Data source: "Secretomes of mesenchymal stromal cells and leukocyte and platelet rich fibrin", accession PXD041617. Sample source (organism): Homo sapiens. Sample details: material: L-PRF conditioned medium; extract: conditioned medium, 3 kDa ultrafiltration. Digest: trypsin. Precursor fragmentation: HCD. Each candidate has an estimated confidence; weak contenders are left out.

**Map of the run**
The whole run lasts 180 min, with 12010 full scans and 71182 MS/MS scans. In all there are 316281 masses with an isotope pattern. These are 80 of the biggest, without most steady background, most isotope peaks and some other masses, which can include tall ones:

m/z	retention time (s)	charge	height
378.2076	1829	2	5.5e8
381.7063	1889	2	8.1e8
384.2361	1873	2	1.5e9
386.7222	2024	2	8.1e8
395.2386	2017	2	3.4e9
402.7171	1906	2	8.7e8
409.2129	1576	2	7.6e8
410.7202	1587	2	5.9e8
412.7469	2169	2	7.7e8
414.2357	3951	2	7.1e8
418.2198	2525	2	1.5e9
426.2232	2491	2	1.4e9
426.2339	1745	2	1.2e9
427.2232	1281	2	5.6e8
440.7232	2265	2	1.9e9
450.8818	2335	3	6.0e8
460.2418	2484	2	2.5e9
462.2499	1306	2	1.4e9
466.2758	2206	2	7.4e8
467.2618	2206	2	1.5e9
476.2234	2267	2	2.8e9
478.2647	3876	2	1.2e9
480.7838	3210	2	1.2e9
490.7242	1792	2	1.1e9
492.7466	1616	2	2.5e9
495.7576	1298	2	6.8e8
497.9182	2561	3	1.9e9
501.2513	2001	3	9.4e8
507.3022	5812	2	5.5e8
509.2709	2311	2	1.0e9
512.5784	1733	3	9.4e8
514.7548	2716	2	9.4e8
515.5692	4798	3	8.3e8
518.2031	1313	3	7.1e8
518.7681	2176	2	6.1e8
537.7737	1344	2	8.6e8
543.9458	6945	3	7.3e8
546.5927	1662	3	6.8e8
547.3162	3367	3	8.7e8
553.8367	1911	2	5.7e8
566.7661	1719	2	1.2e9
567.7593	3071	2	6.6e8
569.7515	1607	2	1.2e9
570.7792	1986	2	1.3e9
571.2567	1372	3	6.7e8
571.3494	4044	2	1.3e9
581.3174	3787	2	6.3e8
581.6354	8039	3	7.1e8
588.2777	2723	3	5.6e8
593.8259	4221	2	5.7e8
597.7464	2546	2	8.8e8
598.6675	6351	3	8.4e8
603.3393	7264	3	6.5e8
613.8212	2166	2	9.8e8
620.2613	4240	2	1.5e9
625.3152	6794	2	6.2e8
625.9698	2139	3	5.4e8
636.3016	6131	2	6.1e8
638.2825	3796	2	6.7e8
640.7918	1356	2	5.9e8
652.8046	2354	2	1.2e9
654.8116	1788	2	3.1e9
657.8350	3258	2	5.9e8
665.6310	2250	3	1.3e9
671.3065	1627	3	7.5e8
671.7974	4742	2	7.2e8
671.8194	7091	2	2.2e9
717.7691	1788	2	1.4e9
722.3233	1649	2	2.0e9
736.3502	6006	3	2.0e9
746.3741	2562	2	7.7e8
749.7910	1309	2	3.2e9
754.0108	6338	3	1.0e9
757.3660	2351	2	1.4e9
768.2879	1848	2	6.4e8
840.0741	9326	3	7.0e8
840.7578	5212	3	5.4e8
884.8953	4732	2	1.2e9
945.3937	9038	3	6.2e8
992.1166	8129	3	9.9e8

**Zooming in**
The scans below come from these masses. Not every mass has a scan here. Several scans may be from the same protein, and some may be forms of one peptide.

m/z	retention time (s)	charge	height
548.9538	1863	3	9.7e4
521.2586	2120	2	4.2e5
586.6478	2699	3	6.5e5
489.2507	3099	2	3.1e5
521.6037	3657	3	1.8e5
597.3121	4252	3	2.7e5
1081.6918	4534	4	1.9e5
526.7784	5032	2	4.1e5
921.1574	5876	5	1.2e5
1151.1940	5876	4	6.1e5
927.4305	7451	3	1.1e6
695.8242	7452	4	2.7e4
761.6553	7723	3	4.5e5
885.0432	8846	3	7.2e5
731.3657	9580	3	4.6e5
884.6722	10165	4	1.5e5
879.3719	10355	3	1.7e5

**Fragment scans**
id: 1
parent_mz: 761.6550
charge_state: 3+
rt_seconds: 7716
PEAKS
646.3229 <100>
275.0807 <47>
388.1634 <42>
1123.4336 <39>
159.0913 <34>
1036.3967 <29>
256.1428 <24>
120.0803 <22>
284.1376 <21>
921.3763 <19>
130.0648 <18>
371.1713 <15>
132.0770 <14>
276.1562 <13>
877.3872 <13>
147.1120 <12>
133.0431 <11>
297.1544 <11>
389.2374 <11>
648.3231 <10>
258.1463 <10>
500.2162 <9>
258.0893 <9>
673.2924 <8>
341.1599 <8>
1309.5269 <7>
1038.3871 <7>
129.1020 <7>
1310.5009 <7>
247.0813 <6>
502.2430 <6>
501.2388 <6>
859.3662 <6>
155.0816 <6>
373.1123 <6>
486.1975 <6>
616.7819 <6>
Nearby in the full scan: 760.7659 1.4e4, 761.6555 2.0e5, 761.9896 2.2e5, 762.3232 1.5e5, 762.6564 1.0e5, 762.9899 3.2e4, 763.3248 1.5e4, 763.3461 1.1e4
Explained peaks:
  147.1120 y1 +K
  276.1562 y2 +E
  389.2374 y3 +I
  646.3229 y5 +PC(+57.02)
  921.3763 y7 +C(+57.02)D
  1036.3967 y8 +D
  1123.4336 y9 +S
  1309.5269 y10 +W
  275.0807 b2 +NC(+57.02)
  388.1634 b3 +L
  673.2924 b6 +LGD
  877.3872 b8 +FG
  129.1020 y1-H2O
  258.1463 y2-H2O
  859.3662 b8-H2O
  247.0813 a2
  155.0816 GP internal
  256.1428 PW-CO internal
  258.0893 PC(+57.02) internal
  284.1376 PW internal
  341.1599 GPW internal
  371.1713 PWS internal
  486.1975 PWSD internal
  500.2162 PC(+57.02)IE internal
  120.0803 F immonium
  133.0431 C(cam) immonium
  159.0913 W immonium
Best hit: NC(+57.02)LLGDFGPWSDC(+57.02)DPC(+57.02)IEK
Assignment confidence: 0.99
Other contenders: n/a

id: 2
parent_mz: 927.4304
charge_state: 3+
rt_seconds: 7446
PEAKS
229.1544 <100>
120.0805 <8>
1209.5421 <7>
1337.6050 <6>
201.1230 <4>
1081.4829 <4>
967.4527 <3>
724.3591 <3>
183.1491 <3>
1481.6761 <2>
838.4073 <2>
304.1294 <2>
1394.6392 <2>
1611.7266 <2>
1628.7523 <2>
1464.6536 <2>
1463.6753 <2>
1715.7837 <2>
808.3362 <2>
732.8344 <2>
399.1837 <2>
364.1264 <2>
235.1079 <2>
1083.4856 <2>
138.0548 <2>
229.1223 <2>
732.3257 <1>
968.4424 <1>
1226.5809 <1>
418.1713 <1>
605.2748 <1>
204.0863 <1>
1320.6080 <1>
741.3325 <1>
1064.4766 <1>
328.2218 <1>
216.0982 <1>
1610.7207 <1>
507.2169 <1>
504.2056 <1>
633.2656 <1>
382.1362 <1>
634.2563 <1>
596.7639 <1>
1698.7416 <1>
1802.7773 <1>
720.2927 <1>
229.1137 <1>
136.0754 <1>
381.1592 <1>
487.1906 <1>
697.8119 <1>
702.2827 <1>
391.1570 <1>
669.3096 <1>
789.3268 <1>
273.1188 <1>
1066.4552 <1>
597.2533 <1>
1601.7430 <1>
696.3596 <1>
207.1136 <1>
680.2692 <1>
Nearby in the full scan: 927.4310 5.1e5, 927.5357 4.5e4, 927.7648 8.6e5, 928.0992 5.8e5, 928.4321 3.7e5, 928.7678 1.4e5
Explained peaks:
  229.1544 y2 +PI
  328.2218 y3 +V
  229.1223 b2 +DL
  724.3591 b7
  838.4073 b8 +N
  967.4527 b9 +E
  1081.4829 b10 +N
  1209.5421 b11 +Q
  605.2748 b11 2+
  1337.6050 b12 +Q
  669.3096 b12 2+
  1394.6392 b13 +G
  697.8119 b13 2+
  1481.6761 b14 +S
  741.3325 b14 2+
  1628.7523 b15 +F
  1715.7837 b16 +S
  1802.7773 b17 +S
  1066.4552 b21 2+
  399.1837 b4-H2O
  1064.4766 b10-NH3
  596.7639 b11-NH3 2+
  1463.6753 b14-H2O
  1464.6536 b14-NH3
  732.3257 b14-H2O 2+
  732.8344 b14-NH3 2+
  1610.7207 b15-H2O
  1611.7266 b15-NH3
  1698.7416 b16-NH3
  201.1230 a2
  207.1136 SF-CO internal
  216.0982 SQ internal
  235.1079 SF internal
  273.1188 QGS internal
  120.0805 F immonium
Best hit: DLTSLGHNENQQGSFSSQGGSSFSVPI
Assignment confidence: 0.99
Other contenders: n/a

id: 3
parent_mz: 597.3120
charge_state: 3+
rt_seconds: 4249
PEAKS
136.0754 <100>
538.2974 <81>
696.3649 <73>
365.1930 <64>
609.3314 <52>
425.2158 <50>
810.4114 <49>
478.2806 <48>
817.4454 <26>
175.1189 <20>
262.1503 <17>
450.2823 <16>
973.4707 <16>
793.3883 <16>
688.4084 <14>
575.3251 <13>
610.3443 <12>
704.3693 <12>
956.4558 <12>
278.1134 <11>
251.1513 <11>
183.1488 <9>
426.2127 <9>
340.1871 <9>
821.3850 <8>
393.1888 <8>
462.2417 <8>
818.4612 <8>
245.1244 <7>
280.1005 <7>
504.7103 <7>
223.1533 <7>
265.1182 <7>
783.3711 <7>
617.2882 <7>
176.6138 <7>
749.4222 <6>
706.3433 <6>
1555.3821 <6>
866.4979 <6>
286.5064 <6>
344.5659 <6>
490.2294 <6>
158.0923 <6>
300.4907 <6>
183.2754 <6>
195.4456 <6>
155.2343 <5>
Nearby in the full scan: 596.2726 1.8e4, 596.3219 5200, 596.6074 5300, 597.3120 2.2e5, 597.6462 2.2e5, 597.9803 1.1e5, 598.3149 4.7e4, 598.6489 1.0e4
Explained peaks:
  175.1189 y1 +R
  262.1503 y2 +S
  425.2158 y3 +Y
  538.2974 y4 +L
  609.3314 y5 +A
  696.3649 y6 +S
  810.4114 y7 +N
  973.4707 y8 +Y
  365.1930 b3 +LNH
  478.2806 b4 +L
  575.3251 b5 +P
  688.4084 b6 +L
  817.4454 b7 +E
  158.0923 y1-NH3
  245.1244 y2-NH3
  793.3883 y7-NH3
  956.4558 y8-NH3
  704.3693 y12-H2O 2+
  450.2823 a4
  223.1533 HL-CO internal
  251.1513 HL internal
  278.1134 YN internal
  340.1871 PLE internal
  462.2417 NHLP internal
  617.2882 PLEYN internal
  136.0754 Y immonium
Best hit: LNHLPLEYNSALYSR
Assignment confidence: 0.99
Other contenders: n/a

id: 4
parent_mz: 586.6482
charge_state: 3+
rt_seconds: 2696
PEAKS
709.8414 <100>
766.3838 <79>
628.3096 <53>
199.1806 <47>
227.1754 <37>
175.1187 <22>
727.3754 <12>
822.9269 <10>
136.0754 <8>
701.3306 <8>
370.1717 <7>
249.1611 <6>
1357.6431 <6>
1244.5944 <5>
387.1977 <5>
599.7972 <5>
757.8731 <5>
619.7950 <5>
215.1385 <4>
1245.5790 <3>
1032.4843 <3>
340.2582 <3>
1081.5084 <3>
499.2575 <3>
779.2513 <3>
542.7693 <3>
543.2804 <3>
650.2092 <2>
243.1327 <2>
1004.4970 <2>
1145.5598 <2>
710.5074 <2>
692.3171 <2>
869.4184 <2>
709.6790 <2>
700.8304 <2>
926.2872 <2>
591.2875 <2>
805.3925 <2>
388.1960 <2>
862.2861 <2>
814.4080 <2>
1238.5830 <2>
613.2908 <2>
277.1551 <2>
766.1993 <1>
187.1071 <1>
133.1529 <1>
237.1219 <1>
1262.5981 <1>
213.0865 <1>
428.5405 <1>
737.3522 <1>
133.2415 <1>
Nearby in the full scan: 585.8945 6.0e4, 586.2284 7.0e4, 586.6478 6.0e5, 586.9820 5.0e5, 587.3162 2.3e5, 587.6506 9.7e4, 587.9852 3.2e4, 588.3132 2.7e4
Explained peaks:
  175.1187 y1 +R
  387.1977 y3 +PD
  543.2804 y5 +GV
  727.3754 y7 +PS
  499.2575 y9 2+ +NR
  542.7693 y10 2+ +S
  599.7972 y11 2+ +N
  628.3096 y12 2+ +G
  709.8414 y13 2+ +Y
  766.3838 y14 2+ +I
  822.9269 y15 2+ +L
  227.1754 b2 +LL
  340.2582 b3 +I
  370.1717 y3-NH3
  613.2908 y6-NH3
  591.2875 y11-NH3 2+
  1238.5830 y12-NH3
  619.7950 y12-NH3 2+
  700.8304 y13-H2O 2+
  701.3306 y13-NH3 2+
  757.8731 y14-NH3 2+
  814.4080 y15-NH3 2+
  199.1806 a2
  213.0865 PD internal
  249.1611 IY-CO internal
  277.1551 IY internal
  136.0754 Y immonium
Best hit: LLIYGNSNRPSGVPDR
Assignment confidence: 0.99
Other contenders: n/a

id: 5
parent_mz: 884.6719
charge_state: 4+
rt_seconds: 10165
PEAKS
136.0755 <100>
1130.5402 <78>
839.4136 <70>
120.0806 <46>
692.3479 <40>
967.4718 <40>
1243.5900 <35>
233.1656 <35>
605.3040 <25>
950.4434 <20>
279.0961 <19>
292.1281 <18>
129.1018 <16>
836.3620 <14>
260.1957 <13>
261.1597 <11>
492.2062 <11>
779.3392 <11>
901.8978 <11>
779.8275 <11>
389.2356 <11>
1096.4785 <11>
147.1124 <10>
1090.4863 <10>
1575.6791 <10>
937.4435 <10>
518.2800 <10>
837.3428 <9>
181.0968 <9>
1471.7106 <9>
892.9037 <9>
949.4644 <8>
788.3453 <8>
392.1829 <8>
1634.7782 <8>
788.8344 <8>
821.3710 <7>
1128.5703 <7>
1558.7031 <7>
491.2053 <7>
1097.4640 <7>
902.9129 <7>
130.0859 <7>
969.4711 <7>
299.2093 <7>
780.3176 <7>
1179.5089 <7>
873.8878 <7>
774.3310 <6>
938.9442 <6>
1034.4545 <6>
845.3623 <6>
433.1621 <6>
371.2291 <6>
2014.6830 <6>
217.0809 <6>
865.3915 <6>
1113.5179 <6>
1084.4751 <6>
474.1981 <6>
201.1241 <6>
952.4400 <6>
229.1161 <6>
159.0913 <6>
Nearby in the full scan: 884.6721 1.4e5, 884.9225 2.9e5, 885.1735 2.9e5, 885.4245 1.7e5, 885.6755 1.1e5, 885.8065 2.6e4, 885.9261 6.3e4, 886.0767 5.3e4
Explained peaks:
  147.1124 y1 +K
  260.1957 y2 +L
  389.2356 y3 +E
  518.2800 y4 +E
  605.3040 y5 +S
  692.3479 y6 +S
  839.4136 y7 +F
  967.4718 y8 +Q
  1130.5402 y9 +Y
  1471.7106 y12 +DLL
  1634.7782 y13 +Y
  261.1597 b2 +IF
  491.2053 b4 +DD
  1096.4785 b9
  1575.6791 b14
  788.3453 b14 2+
  901.8978 b17 2+ +LGG
  1090.4863 b20 2+ +VYD
  129.1018 y1-H2O
  130.0859 y1-NH3
  371.2291 y3-H2O
  949.4644 y8-H2O
  950.4434 y8-NH3
  1113.5179 y9-NH3
  779.3392 b14-H2O 2+
  892.9037 b17-H2O 2+
  233.1656 a2
  201.1241 SL internal
  217.0809 SE internal
  229.1161 DL internal
  279.0961 YD internal
  292.1281 YQ internal
  392.1829 YDL internal
  120.0806 F immonium
  136.0755 Y immonium
Best hit: IFDDFGTHYFTSGSLGGVYDLLYQFSSEELK
Assignment confidence: 0.99
Other contenders: n/a

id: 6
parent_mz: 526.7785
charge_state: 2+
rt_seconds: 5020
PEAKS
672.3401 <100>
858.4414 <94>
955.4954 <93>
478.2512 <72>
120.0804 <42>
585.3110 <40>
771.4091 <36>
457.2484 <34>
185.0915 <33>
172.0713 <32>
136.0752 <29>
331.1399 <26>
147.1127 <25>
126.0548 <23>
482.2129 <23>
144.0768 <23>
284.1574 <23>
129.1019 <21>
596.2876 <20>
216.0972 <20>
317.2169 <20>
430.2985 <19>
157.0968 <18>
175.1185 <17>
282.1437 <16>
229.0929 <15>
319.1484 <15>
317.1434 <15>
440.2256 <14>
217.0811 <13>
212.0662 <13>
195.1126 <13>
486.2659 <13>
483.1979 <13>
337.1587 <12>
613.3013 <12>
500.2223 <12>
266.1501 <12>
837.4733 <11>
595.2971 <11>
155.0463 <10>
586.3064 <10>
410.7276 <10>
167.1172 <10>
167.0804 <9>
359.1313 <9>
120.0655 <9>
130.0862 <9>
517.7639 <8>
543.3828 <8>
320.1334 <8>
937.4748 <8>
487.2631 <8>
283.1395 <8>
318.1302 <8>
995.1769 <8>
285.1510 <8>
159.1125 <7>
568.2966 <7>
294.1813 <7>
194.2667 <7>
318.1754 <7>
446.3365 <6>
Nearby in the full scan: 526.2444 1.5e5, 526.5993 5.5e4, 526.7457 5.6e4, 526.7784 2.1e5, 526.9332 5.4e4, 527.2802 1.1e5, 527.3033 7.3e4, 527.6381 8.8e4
Explained peaks:
  175.1185 y1 +R
  457.2484 y4 +PGQ
  585.3110 y6 +GA
  672.3401 y7 +S
  771.4091 y8 +V
  858.4414 y9 +S
  955.4954 y10 +P
  478.2512 y10 2+
  195.1126 b2 +PP
  282.1437 b3 +S
  440.2256 y4-NH3
  937.4748 y10-H2O
  167.1172 a2
  157.0968 PS-CO internal
  167.0804 PS-H2O internal
  185.0915 PS internal
  216.0972 SGA internal
  266.1501 PSV-H2O internal
  283.1395 PGQ internal
  284.1574 PSV internal
Best hit: PPSVSGAPGQR
Assignment confidence: 0.99
Other contenders: n/a

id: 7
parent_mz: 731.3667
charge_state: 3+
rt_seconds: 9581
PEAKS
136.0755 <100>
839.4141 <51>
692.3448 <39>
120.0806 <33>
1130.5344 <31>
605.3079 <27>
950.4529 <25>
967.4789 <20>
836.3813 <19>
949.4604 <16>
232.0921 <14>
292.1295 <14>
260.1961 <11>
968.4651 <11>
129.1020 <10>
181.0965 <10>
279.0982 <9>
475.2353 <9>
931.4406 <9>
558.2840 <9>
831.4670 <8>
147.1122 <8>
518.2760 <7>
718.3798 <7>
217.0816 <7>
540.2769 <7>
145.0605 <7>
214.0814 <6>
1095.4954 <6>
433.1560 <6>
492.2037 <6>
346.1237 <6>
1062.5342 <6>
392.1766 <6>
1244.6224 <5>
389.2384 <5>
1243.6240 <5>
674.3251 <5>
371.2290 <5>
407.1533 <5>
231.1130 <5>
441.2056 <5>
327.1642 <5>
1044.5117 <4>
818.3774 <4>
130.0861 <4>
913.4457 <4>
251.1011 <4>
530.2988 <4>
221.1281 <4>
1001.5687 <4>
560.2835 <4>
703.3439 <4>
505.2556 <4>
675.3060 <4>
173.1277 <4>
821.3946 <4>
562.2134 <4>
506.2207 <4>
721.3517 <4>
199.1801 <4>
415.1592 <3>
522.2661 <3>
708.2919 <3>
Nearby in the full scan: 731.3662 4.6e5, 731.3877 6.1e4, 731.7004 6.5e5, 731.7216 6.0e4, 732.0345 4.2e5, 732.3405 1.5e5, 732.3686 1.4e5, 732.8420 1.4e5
Relative to scan 5, the neutral mass is about 1343.58 Da lighter. Shared peaks include that scan's y2, y3, y4, y5, y6, y7, y8 and y9. Shifted by that mass: that scan's b14 to 232.0921 (b3 here).
Explained peaks:
  147.1122 y1 +K
  260.1961 y2 +L
  389.2384 y3 +E
  518.2760 y4 +E
  605.3079 y5 +S
  692.3448 y6 +S
  839.4141 y7 +F
  967.4789 y8 +Q
  1130.5344 y9 +Y
  1243.6240 y10 +L
  145.0605 b2 +SG
  232.0921 b3 +S
  558.2840 b7
  721.3517 b8 +Y
  836.3813 b9 +D
  949.4604 b10 +L
  1062.5342 b11 +L
  129.1020 y1-H2O
  130.0861 y1-NH3
  371.2290 y3-H2O
  674.3251 y6-H2O
  821.3946 y7-H2O
  950.4529 y8-NH3
  475.2353 y8-H2O 2+
  1044.5117 y19-NH3 2+
  214.0814 b3-H2O
  327.1642 b4-H2O
  441.2056 b6-H2O
  540.2769 b7-H2O
  703.3439 b8-H2O
  818.3774 b9-H2O
  931.4406 b10-H2O
  217.0816 SE internal
  251.1011 YD-CO internal
  279.0982 YD internal
  292.1295 YQ internal
  346.1237 SEE internal
  433.1560 SSEE internal
  120.0806 F immonium
  136.0755 Y immonium
  1244.6224 y10 iso1
Best hit: SGSLGGVYDLLYQFSSEELK
Assignment confidence: 0.99
Other contenders: n/a

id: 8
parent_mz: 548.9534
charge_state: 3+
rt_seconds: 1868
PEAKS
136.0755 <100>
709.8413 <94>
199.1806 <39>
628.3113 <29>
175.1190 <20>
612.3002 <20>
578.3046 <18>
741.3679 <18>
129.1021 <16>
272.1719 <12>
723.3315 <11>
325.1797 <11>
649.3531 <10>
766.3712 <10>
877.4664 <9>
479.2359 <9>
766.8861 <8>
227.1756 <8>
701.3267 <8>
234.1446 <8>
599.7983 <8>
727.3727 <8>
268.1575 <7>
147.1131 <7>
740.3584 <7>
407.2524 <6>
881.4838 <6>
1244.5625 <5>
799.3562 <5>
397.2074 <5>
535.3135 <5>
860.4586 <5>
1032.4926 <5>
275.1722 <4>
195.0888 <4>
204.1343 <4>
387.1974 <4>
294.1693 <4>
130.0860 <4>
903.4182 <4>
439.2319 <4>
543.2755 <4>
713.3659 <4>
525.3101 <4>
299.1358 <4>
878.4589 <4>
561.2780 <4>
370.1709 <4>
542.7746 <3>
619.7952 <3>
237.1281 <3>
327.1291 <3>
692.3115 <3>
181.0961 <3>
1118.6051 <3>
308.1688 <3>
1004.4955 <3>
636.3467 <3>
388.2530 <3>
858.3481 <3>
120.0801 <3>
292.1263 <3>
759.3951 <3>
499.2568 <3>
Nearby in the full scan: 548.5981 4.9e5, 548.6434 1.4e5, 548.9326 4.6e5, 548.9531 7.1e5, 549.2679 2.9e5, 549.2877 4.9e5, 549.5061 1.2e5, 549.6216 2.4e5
Against scan 4, this peptide measures about 113.08 Da lighter. Recurring here: that scan's y3, y7, y9 2+, y10 2+, y11 2+, y12 2+, y13 2+ and y14 2+.
Explained peaks:
  175.1190 y1 +R
  387.1974 y3 +PD
  727.3727 y7
  499.2568 y9 2+ +NR
  542.7746 y10 2+ +S
  599.7983 y11 2+ +N
  628.3113 y12 2+ +G
  709.8413 y13 2+ +Y
  766.3712 y14 2+ +I
  227.1756 b2 +LI
  370.1709 y3-NH3
  612.3002 y6-H2O
  619.7952 y12-NH3 2+
  701.3267 y13-NH3 2+
  199.1806 a2
  543.2755 parent-NH3 3+
  136.0755 Y immonium
Best hit: LIYGNSNRPSGVPDR
Assignment confidence: 0.99
Other contenders: n/a

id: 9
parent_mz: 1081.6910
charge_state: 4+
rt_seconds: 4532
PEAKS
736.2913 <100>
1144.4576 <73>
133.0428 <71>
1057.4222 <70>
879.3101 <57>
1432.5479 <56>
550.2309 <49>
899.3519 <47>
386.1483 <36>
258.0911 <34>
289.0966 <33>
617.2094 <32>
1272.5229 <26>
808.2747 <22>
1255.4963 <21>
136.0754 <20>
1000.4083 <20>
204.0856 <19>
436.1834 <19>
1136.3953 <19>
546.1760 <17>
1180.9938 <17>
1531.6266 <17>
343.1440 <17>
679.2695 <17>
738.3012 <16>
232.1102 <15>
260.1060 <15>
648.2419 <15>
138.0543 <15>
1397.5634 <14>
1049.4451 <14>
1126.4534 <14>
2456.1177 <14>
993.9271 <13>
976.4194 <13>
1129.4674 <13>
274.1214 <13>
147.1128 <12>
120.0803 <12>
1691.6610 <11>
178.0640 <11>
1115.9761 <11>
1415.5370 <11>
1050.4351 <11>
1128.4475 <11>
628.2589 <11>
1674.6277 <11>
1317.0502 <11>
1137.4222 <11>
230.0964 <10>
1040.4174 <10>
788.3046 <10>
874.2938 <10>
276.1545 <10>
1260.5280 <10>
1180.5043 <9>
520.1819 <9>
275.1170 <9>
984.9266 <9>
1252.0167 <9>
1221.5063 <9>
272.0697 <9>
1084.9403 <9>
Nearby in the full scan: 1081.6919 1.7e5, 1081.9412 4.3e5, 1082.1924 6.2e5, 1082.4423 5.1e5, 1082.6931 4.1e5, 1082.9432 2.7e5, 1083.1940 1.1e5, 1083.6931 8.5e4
Explained peaks:
  147.1128 y1 +K
  276.1545 y2 +E
  436.1834 y3 +C(+57.02)
  550.2309 y4 +N
  679.2695 y5 +E
  736.2913 y6 +G
  899.3519 y7 +Y
  1000.4083 y8 +T
  1057.4222 y9 +G
  1144.4576 y10 +S
  1272.5229 y11 +Q
  1432.5479 y12 +C(+57.02)
  1531.6266 y13 +V
  1691.6610 y14 +C(+57.02)
  1126.4534 y19 2+
  520.1819 b4
  648.2419 b5 +Q
  808.2747 b6 +C(+57.02)
  879.3101 b7 +A
  1136.3953 b9 +PC(+57.02)
  1674.6277 b14
  1115.9761 b20 2+
  1180.5043 b21 2+ +E
  1260.5280 b22 2+ +C(+57.02)
  1317.0502 b23 2+ +L
  1040.4174 y9-NH3
  1255.4963 y11-NH3
  628.2589 y11-NH3 2+
  1415.5370 y12-NH3
  984.9266 b17-NH3 2+
  1252.0167 b22-NH3 2+
  230.0964 PC(+57.02)-CO internal
  232.1102 C(+57.02)V-CO internal
  258.0911 PC(+57.02) internal
  260.1060 C(+57.02)V internal
  274.1214 C(+57.02)L internal
  289.0966 C(+57.02)Q internal
  386.1483 PC(+57.02)Q internal
  546.1760 PC(+57.02)QC(+57.02) internal
  120.0803 F immonium
  133.0428 C(cam) immonium
  136.0754 Y immonium
Best hit: FDPC(+57.02)QC(+57.02)APC(+57.02)PNNGRPTLSGTEC(+57.02)LC(+57.02)VC(+57.02)QSGTYGENC(+57.02)EK
Assignment confidence: 0.99
Other contenders: n/a

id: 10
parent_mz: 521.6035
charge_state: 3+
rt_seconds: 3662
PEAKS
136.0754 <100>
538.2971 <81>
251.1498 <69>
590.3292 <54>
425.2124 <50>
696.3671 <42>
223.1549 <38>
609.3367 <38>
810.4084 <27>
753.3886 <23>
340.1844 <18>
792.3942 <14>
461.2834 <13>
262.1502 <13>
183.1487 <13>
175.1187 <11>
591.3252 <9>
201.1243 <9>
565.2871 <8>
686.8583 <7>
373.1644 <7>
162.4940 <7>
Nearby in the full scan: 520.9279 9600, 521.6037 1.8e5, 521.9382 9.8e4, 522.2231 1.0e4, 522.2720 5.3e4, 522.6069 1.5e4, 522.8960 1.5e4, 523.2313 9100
Against scan 3, this peptide measures about 227.13 Da lighter. The peaks in common include that scan's y1, y2, y3, y4, y5, y6 and y7. Moved by the same mass: scan 3's b4 to 251.1498 (b2 here), b6 to 461.2834 (b4 here), b7 to 590.3292 (b5 here).
Explained peaks:
  175.1187 y1 +R
  262.1502 y2 +S
  425.2124 y3 +Y
  538.2971 y4 +L
  609.3367 y5 +A
  696.3671 y6 +S
  810.4084 y7 +N
  251.1498 b2 +HL
  461.2834 b4 +PL
  590.3292 b5 +E
  753.3886 b6 +Y
  591.3252 y5-H2O
  792.3942 y7-H2O
  223.1549 a2
  340.1844 PLE internal
  136.0754 Y immonium
Best hit: HLPLEYNSALYSR
Assignment confidence: 0.99
Other contenders: n/a

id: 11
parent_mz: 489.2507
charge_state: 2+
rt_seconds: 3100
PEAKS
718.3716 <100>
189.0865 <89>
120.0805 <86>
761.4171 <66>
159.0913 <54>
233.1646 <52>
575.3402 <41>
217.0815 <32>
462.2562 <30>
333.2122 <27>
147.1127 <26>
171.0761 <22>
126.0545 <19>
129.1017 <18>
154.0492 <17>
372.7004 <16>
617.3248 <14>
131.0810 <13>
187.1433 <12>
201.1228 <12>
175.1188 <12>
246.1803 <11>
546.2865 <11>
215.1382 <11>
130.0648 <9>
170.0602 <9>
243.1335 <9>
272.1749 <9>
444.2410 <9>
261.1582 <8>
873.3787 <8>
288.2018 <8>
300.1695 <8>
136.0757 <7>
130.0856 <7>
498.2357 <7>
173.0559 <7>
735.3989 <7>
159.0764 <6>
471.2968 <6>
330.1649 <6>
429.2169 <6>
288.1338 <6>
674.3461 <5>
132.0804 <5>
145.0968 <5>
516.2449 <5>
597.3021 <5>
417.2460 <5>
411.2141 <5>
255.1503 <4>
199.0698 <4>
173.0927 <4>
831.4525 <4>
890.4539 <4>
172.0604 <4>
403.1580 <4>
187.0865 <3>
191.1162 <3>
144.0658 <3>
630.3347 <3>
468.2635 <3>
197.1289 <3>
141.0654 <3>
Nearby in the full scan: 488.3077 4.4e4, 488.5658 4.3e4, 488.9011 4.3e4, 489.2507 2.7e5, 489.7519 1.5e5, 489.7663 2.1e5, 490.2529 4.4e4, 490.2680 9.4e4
Explained peaks:
  147.1127 y1 +K
  246.1803 y2 +V
  333.2122 y3 +S
  462.2562 y4 +E
  575.3402 y5 +L
  761.4171 y6 +W
  890.4539 y7 +E
  217.0815 b2 +SE
  403.1580 b3 +W
  516.2449 b4 +L
  129.1017 y1-H2O
  130.0856 y1-NH3
  444.2410 y4-H2O
  372.7004 y6-NH3 2+
  199.0698 b2-H2O
  498.2357 b4-H2O
  189.0865 a2
  215.1382 LE-CO internal
  243.1335 LE internal
  272.1749 WL-CO internal
  300.1695 WL internal
  330.1649 LES internal
  159.0913 W immonium
Best hit: SEWLESVK
Assignment confidence: 0.99
Other contenders: n/a

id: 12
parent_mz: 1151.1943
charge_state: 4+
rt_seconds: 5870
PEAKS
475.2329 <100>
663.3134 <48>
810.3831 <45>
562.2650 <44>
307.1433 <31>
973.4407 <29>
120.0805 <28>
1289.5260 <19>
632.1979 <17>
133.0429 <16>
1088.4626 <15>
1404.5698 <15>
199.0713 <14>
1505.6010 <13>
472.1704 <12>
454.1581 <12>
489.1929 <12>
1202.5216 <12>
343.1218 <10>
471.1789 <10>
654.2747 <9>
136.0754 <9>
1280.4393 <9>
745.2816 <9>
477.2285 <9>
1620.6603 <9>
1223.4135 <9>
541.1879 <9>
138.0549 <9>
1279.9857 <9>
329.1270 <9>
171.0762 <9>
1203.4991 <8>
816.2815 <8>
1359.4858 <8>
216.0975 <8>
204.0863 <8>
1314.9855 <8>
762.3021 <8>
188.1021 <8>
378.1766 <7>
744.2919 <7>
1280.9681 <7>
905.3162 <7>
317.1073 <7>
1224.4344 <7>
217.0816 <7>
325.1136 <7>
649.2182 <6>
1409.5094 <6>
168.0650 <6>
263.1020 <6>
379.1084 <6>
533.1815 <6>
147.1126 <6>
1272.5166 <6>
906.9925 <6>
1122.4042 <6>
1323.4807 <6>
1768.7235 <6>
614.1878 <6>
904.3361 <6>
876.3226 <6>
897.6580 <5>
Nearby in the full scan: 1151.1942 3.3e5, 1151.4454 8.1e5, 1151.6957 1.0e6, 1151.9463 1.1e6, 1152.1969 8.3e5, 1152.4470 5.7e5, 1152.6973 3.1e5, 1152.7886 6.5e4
Explained peaks:
  147.1126 y1 +K
  307.1433 y2 +C(+57.02)
  378.1766 y3 +A
  475.2329 y4 +P
  562.2650 y5 +S
  663.3134 y6 +T
  810.3831 y7 +F
  973.4407 y8 +Y
  1088.4626 y9 +D
  1202.5216 y10 +N
  1289.5260 y11 +S
  1404.5698 y12 +D
  1505.6010 y13 +T
  1620.6603 y14 +D
  216.0975 b2 +QS
  489.1929 b5 +GSE
  649.2182 b6 +C(+57.02)
  762.3021 b7 +I
  1272.5166 y11-NH3
  199.0713 b2-NH3
  343.1218 b4-NH3
  471.1789 b5-H2O
  472.1704 b5-NH3
  632.1979 b6-NH3
  744.2919 b7-H2O
  745.2816 b7-NH3
  904.3361 b8-H2O
  905.3162 b8-NH3
  1122.4042 b10-H2O
  1223.4135 b21-NH3 2+
  1359.4858 b23-H2O 2+
  1409.5094 b24-NH3 2+
  188.1021 a2
  217.0816 SE internal
  263.1020 FD internal
  317.1073 DSN internal
  329.1270 PAC(+57.02) internal
  379.1084 C(+57.02)MS internal
  120.0805 F immonium
  133.0429 C(cam) immonium
  136.0754 Y immonium
Best hit: QSGSEC(+57.02)IC(+57.02)MSPEEDC(+57.02)SHHSEDLC(+57.02)VFDTDSNDYFTSPAC(+57.02)K
Assignment confidence: 0.90
Other contenders: n/a

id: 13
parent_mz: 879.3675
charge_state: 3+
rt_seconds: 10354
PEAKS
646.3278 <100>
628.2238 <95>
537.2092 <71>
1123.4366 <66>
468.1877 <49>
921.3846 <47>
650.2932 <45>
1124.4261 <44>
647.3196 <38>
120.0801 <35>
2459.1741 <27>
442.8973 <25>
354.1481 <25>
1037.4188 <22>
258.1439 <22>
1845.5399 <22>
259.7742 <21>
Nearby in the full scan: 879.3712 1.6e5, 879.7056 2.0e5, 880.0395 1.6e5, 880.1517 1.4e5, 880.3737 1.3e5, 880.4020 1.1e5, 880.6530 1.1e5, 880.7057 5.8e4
Explained peaks:
  646.3278 y5
  921.3846 y7 +C(+57.02)D
  1123.4366 y9 +SD
  354.1481 b3 +C(+39.99)PI
  468.1877 b4 +N
  628.2238 b5 +C(+57.02)
  258.1439 y2-H2O
  120.0801 F immonium
Best hit: C(+39.99)PINC(+57.02)LLGDFGPWSDC(+57.02)DPC(+57.02)IEK
Assignment confidence: 0.40
Other contenders: n/a

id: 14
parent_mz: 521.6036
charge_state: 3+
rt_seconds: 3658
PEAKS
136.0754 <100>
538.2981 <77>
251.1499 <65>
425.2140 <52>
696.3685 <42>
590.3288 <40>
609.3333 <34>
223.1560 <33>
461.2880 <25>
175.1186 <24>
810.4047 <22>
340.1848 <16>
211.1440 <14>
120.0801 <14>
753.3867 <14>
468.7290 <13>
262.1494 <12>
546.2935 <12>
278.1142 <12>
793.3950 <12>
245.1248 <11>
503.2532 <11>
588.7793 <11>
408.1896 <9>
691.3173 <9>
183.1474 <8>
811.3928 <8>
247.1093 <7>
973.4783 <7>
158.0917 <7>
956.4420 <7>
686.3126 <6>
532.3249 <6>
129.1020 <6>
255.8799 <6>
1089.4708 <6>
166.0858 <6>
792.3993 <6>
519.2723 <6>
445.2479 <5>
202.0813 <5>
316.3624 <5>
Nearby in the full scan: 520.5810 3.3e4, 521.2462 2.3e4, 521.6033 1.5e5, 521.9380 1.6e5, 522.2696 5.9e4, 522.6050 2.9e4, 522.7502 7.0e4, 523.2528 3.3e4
Same precursor as scan 10 and at about the same time. The peaks in common include that scan's b6, y1, y2, y3, y4, y5, y6 and y7.
Explained peaks:
  175.1186 y1 +R
  262.1494 y2 +S
  425.2140 y3 +Y
  538.2981 y4 +L
  609.3333 y5 +A
  696.3685 y6 +S
  810.4047 y7 +N
  973.4783 y8 +Y
  251.1499 b2 +HL
  461.2880 b4 +PL
  590.3288 b5 +E
  753.3867 b6 +Y
  158.0917 y1-NH3
  245.1248 y2-NH3
  408.1896 y3-NH3
  792.3993 y7-H2O
  793.3950 y7-NH3
  956.4420 y8-NH3
  468.7290 b8-H2O 2+
  223.1560 a2
  183.1474 LP-CO internal
  202.0813 NS internal
  211.1440 LP internal
  278.1142 YN internal
  340.1848 PLE internal
  503.2532 PLEY internal
  136.0754 Y immonium
Best hit: HLPLEYNSALYSR
Assignment confidence: 0.99
Other contenders: n/a

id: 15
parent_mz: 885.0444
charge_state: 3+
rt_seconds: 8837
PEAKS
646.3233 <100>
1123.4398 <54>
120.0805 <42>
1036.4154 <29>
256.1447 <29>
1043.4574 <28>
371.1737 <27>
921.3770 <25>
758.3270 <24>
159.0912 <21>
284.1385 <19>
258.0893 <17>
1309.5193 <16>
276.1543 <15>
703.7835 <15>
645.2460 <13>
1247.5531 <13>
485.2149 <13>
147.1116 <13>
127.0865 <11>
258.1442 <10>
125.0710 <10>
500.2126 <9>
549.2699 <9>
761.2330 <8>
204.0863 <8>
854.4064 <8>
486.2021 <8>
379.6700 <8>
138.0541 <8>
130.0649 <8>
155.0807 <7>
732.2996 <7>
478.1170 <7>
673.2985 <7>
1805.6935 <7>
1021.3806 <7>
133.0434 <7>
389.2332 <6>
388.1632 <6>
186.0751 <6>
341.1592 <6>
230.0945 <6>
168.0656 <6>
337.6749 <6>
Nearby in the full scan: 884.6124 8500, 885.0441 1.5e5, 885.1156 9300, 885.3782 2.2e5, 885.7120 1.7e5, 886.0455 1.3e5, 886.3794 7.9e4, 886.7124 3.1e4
Against scan 1, the neutral mass is about 370.17 Da heavier. Shared peaks include scan 1's y1, y2, y3, y5, y7, y8, y9 and y10. Moved by the same mass: scan 1's b2 to 645.2460 (b5 here), b3 to 758.3270 (b6 here), b6 to 1043.4574 (b9 here), b8 to 1247.5531 (b11 here).
Explained peaks:
  147.1116 y1 +K
  276.1543 y2 +E
  389.2332 y3 +I
  549.2699 y4 +C(+57.02)
  646.3233 y5 +P
  921.3770 y7 +C(+57.02)D
  1036.4154 y8 +D
  1123.4398 y9 +S
  1309.5193 y10 +W
  703.7835 y11 2+ +P
  732.2996 y12 2+ +G
  258.0893 b2 +C(+57.02)P
  371.1737 b3 +I
  485.2149 b4 +N
  645.2460 b5 +C(+57.02)
  758.3270 b6 +L
  1043.4574 b9 +LGD
  1247.5531 b11 +FG
  258.1442 y2-H2O
  133.0434 a1
  230.0945 a2
  127.0865 GP-CO internal
  155.0807 GP internal
  256.1447 PW-CO internal
  284.1385 PW internal
  341.1592 GPW internal
  388.1632 INC(+57.02) internal
  486.2021 DPC(+57.02)I internal
  500.2126 PC(+57.02)IE internal
  120.0805 F immonium
  159.0912 W immonium
Best hit: C(+57.02)PINC(+57.02)LLGDFGPWSDC(+57.02)DPC(+57.02)IEK
Assignment confidence: 0.99
Other contenders: n/a

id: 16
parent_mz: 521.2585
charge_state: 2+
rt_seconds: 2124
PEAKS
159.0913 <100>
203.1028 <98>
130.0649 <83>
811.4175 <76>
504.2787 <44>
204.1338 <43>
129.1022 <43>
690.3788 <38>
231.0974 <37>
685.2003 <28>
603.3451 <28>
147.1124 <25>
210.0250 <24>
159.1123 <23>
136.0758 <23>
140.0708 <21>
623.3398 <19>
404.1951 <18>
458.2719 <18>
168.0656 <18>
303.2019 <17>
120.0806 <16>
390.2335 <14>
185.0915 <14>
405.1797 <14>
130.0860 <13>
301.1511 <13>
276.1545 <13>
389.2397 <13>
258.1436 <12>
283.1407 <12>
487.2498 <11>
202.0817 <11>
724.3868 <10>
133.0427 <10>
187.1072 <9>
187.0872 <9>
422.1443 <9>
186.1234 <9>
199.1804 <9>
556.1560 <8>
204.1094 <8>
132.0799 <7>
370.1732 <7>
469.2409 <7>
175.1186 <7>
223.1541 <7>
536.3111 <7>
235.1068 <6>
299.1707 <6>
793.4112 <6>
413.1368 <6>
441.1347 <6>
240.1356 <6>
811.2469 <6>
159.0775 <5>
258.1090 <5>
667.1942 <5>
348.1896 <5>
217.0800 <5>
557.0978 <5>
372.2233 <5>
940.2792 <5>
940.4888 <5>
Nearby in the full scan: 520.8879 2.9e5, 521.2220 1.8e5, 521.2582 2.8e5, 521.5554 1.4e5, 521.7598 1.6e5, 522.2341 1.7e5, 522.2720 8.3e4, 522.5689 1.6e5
Explained peaks:
  147.1124 y1 +K
  276.1545 y2 +E
  389.2397 y3 +L
  536.3111 y4 +F
  623.3398 y5 +S
  724.3868 y6 +T
  811.4175 y7 +S
  231.0974 b2 +TE
  129.1022 y1-H2O
  130.0860 y1-NH3
  258.1436 y2-H2O
  793.4112 y7-H2O
  203.1028 a2
  348.1896 SFL internal
  120.0806 F immonium
Best hit: TESTSFLEK
Assignment confidence: 0.99
Other contenders: n/a

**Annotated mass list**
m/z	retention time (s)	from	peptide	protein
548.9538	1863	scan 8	LIYGNSNRPSGVPDR	IGLV1-40
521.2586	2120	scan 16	TESTSFLEK	PSMA6
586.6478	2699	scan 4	LLIYGNSNRPSGVPDR	IGLV1-40
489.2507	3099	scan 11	SEWLESVK	C6
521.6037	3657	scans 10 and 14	HLPLEYNSALYSR	C6
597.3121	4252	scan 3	LNHLPLEYNSALYSR	C6
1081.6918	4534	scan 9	FDPC(+57.02)QC(+57.02)APC(+57.02)PNNGRPTLSGTEC(+57.02)LC(+57.02)VC(+57.02)QSGTYGENC(+57.02)EK	C6
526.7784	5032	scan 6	PPSVSGAPGQR	IGLV1-40 (or a close relative)
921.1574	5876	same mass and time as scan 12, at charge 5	QSGSEC(+57.02)IC(+57.02)MSPEEDC(+57.02)SHHSEDLC(+57.02)VFDTDSNDYFTSPAC(+57.02)K	C6
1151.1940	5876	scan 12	QSGSEC(+57.02)IC(+57.02)MSPEEDC(+57.02)SHHSEDLC(+57.02)VFDTDSNDYFTSPAC(+57.02)K	C6
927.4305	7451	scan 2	DLTSLGHNENQQGSFSSQGGSSFSVPI	C6
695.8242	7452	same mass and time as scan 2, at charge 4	DLTSLGHNENQQGSFSSQGGSSFSVPI	C6
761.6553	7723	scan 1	NC(+57.02)LLGDFGPWSDC(+57.02)DPC(+57.02)IEK	C6
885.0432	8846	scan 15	C(+57.02)PINC(+57.02)LLGDFGPWSDC(+57.02)DPC(+57.02)IEK	C6
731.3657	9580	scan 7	SGSLGGVYDLLYQFSSEELK	C6
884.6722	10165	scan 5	IFDDFGTHYFTSGSLGGVYDLLYQFSSEELK	C6
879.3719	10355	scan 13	C(+39.99)PINC(+57.02)LLGDFGPWSDC(+57.02)DPC(+57.02)IEK (only a guess)	C6, if the peptide is right

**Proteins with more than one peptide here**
- Scans 1, 2, 3, 5, 7, 9, 10, 11, 12, 14 and 15: 10 peptides of Complement component C6 (C6, P13671). These scans cover residues 78-99, 257-283, 342-387, 470-477, 518-554 and 779-817 of its 934 residues. Scan 13 may belong here too.
- Scans 4, 6 and 8: 3 peptides of Immunoglobulin lambda variable 1-40 (IGLV1-40, P01703). These scans cover residues 26-36 and 67-82 of its 118 residues. 1 of the peptides could also come from a close relative.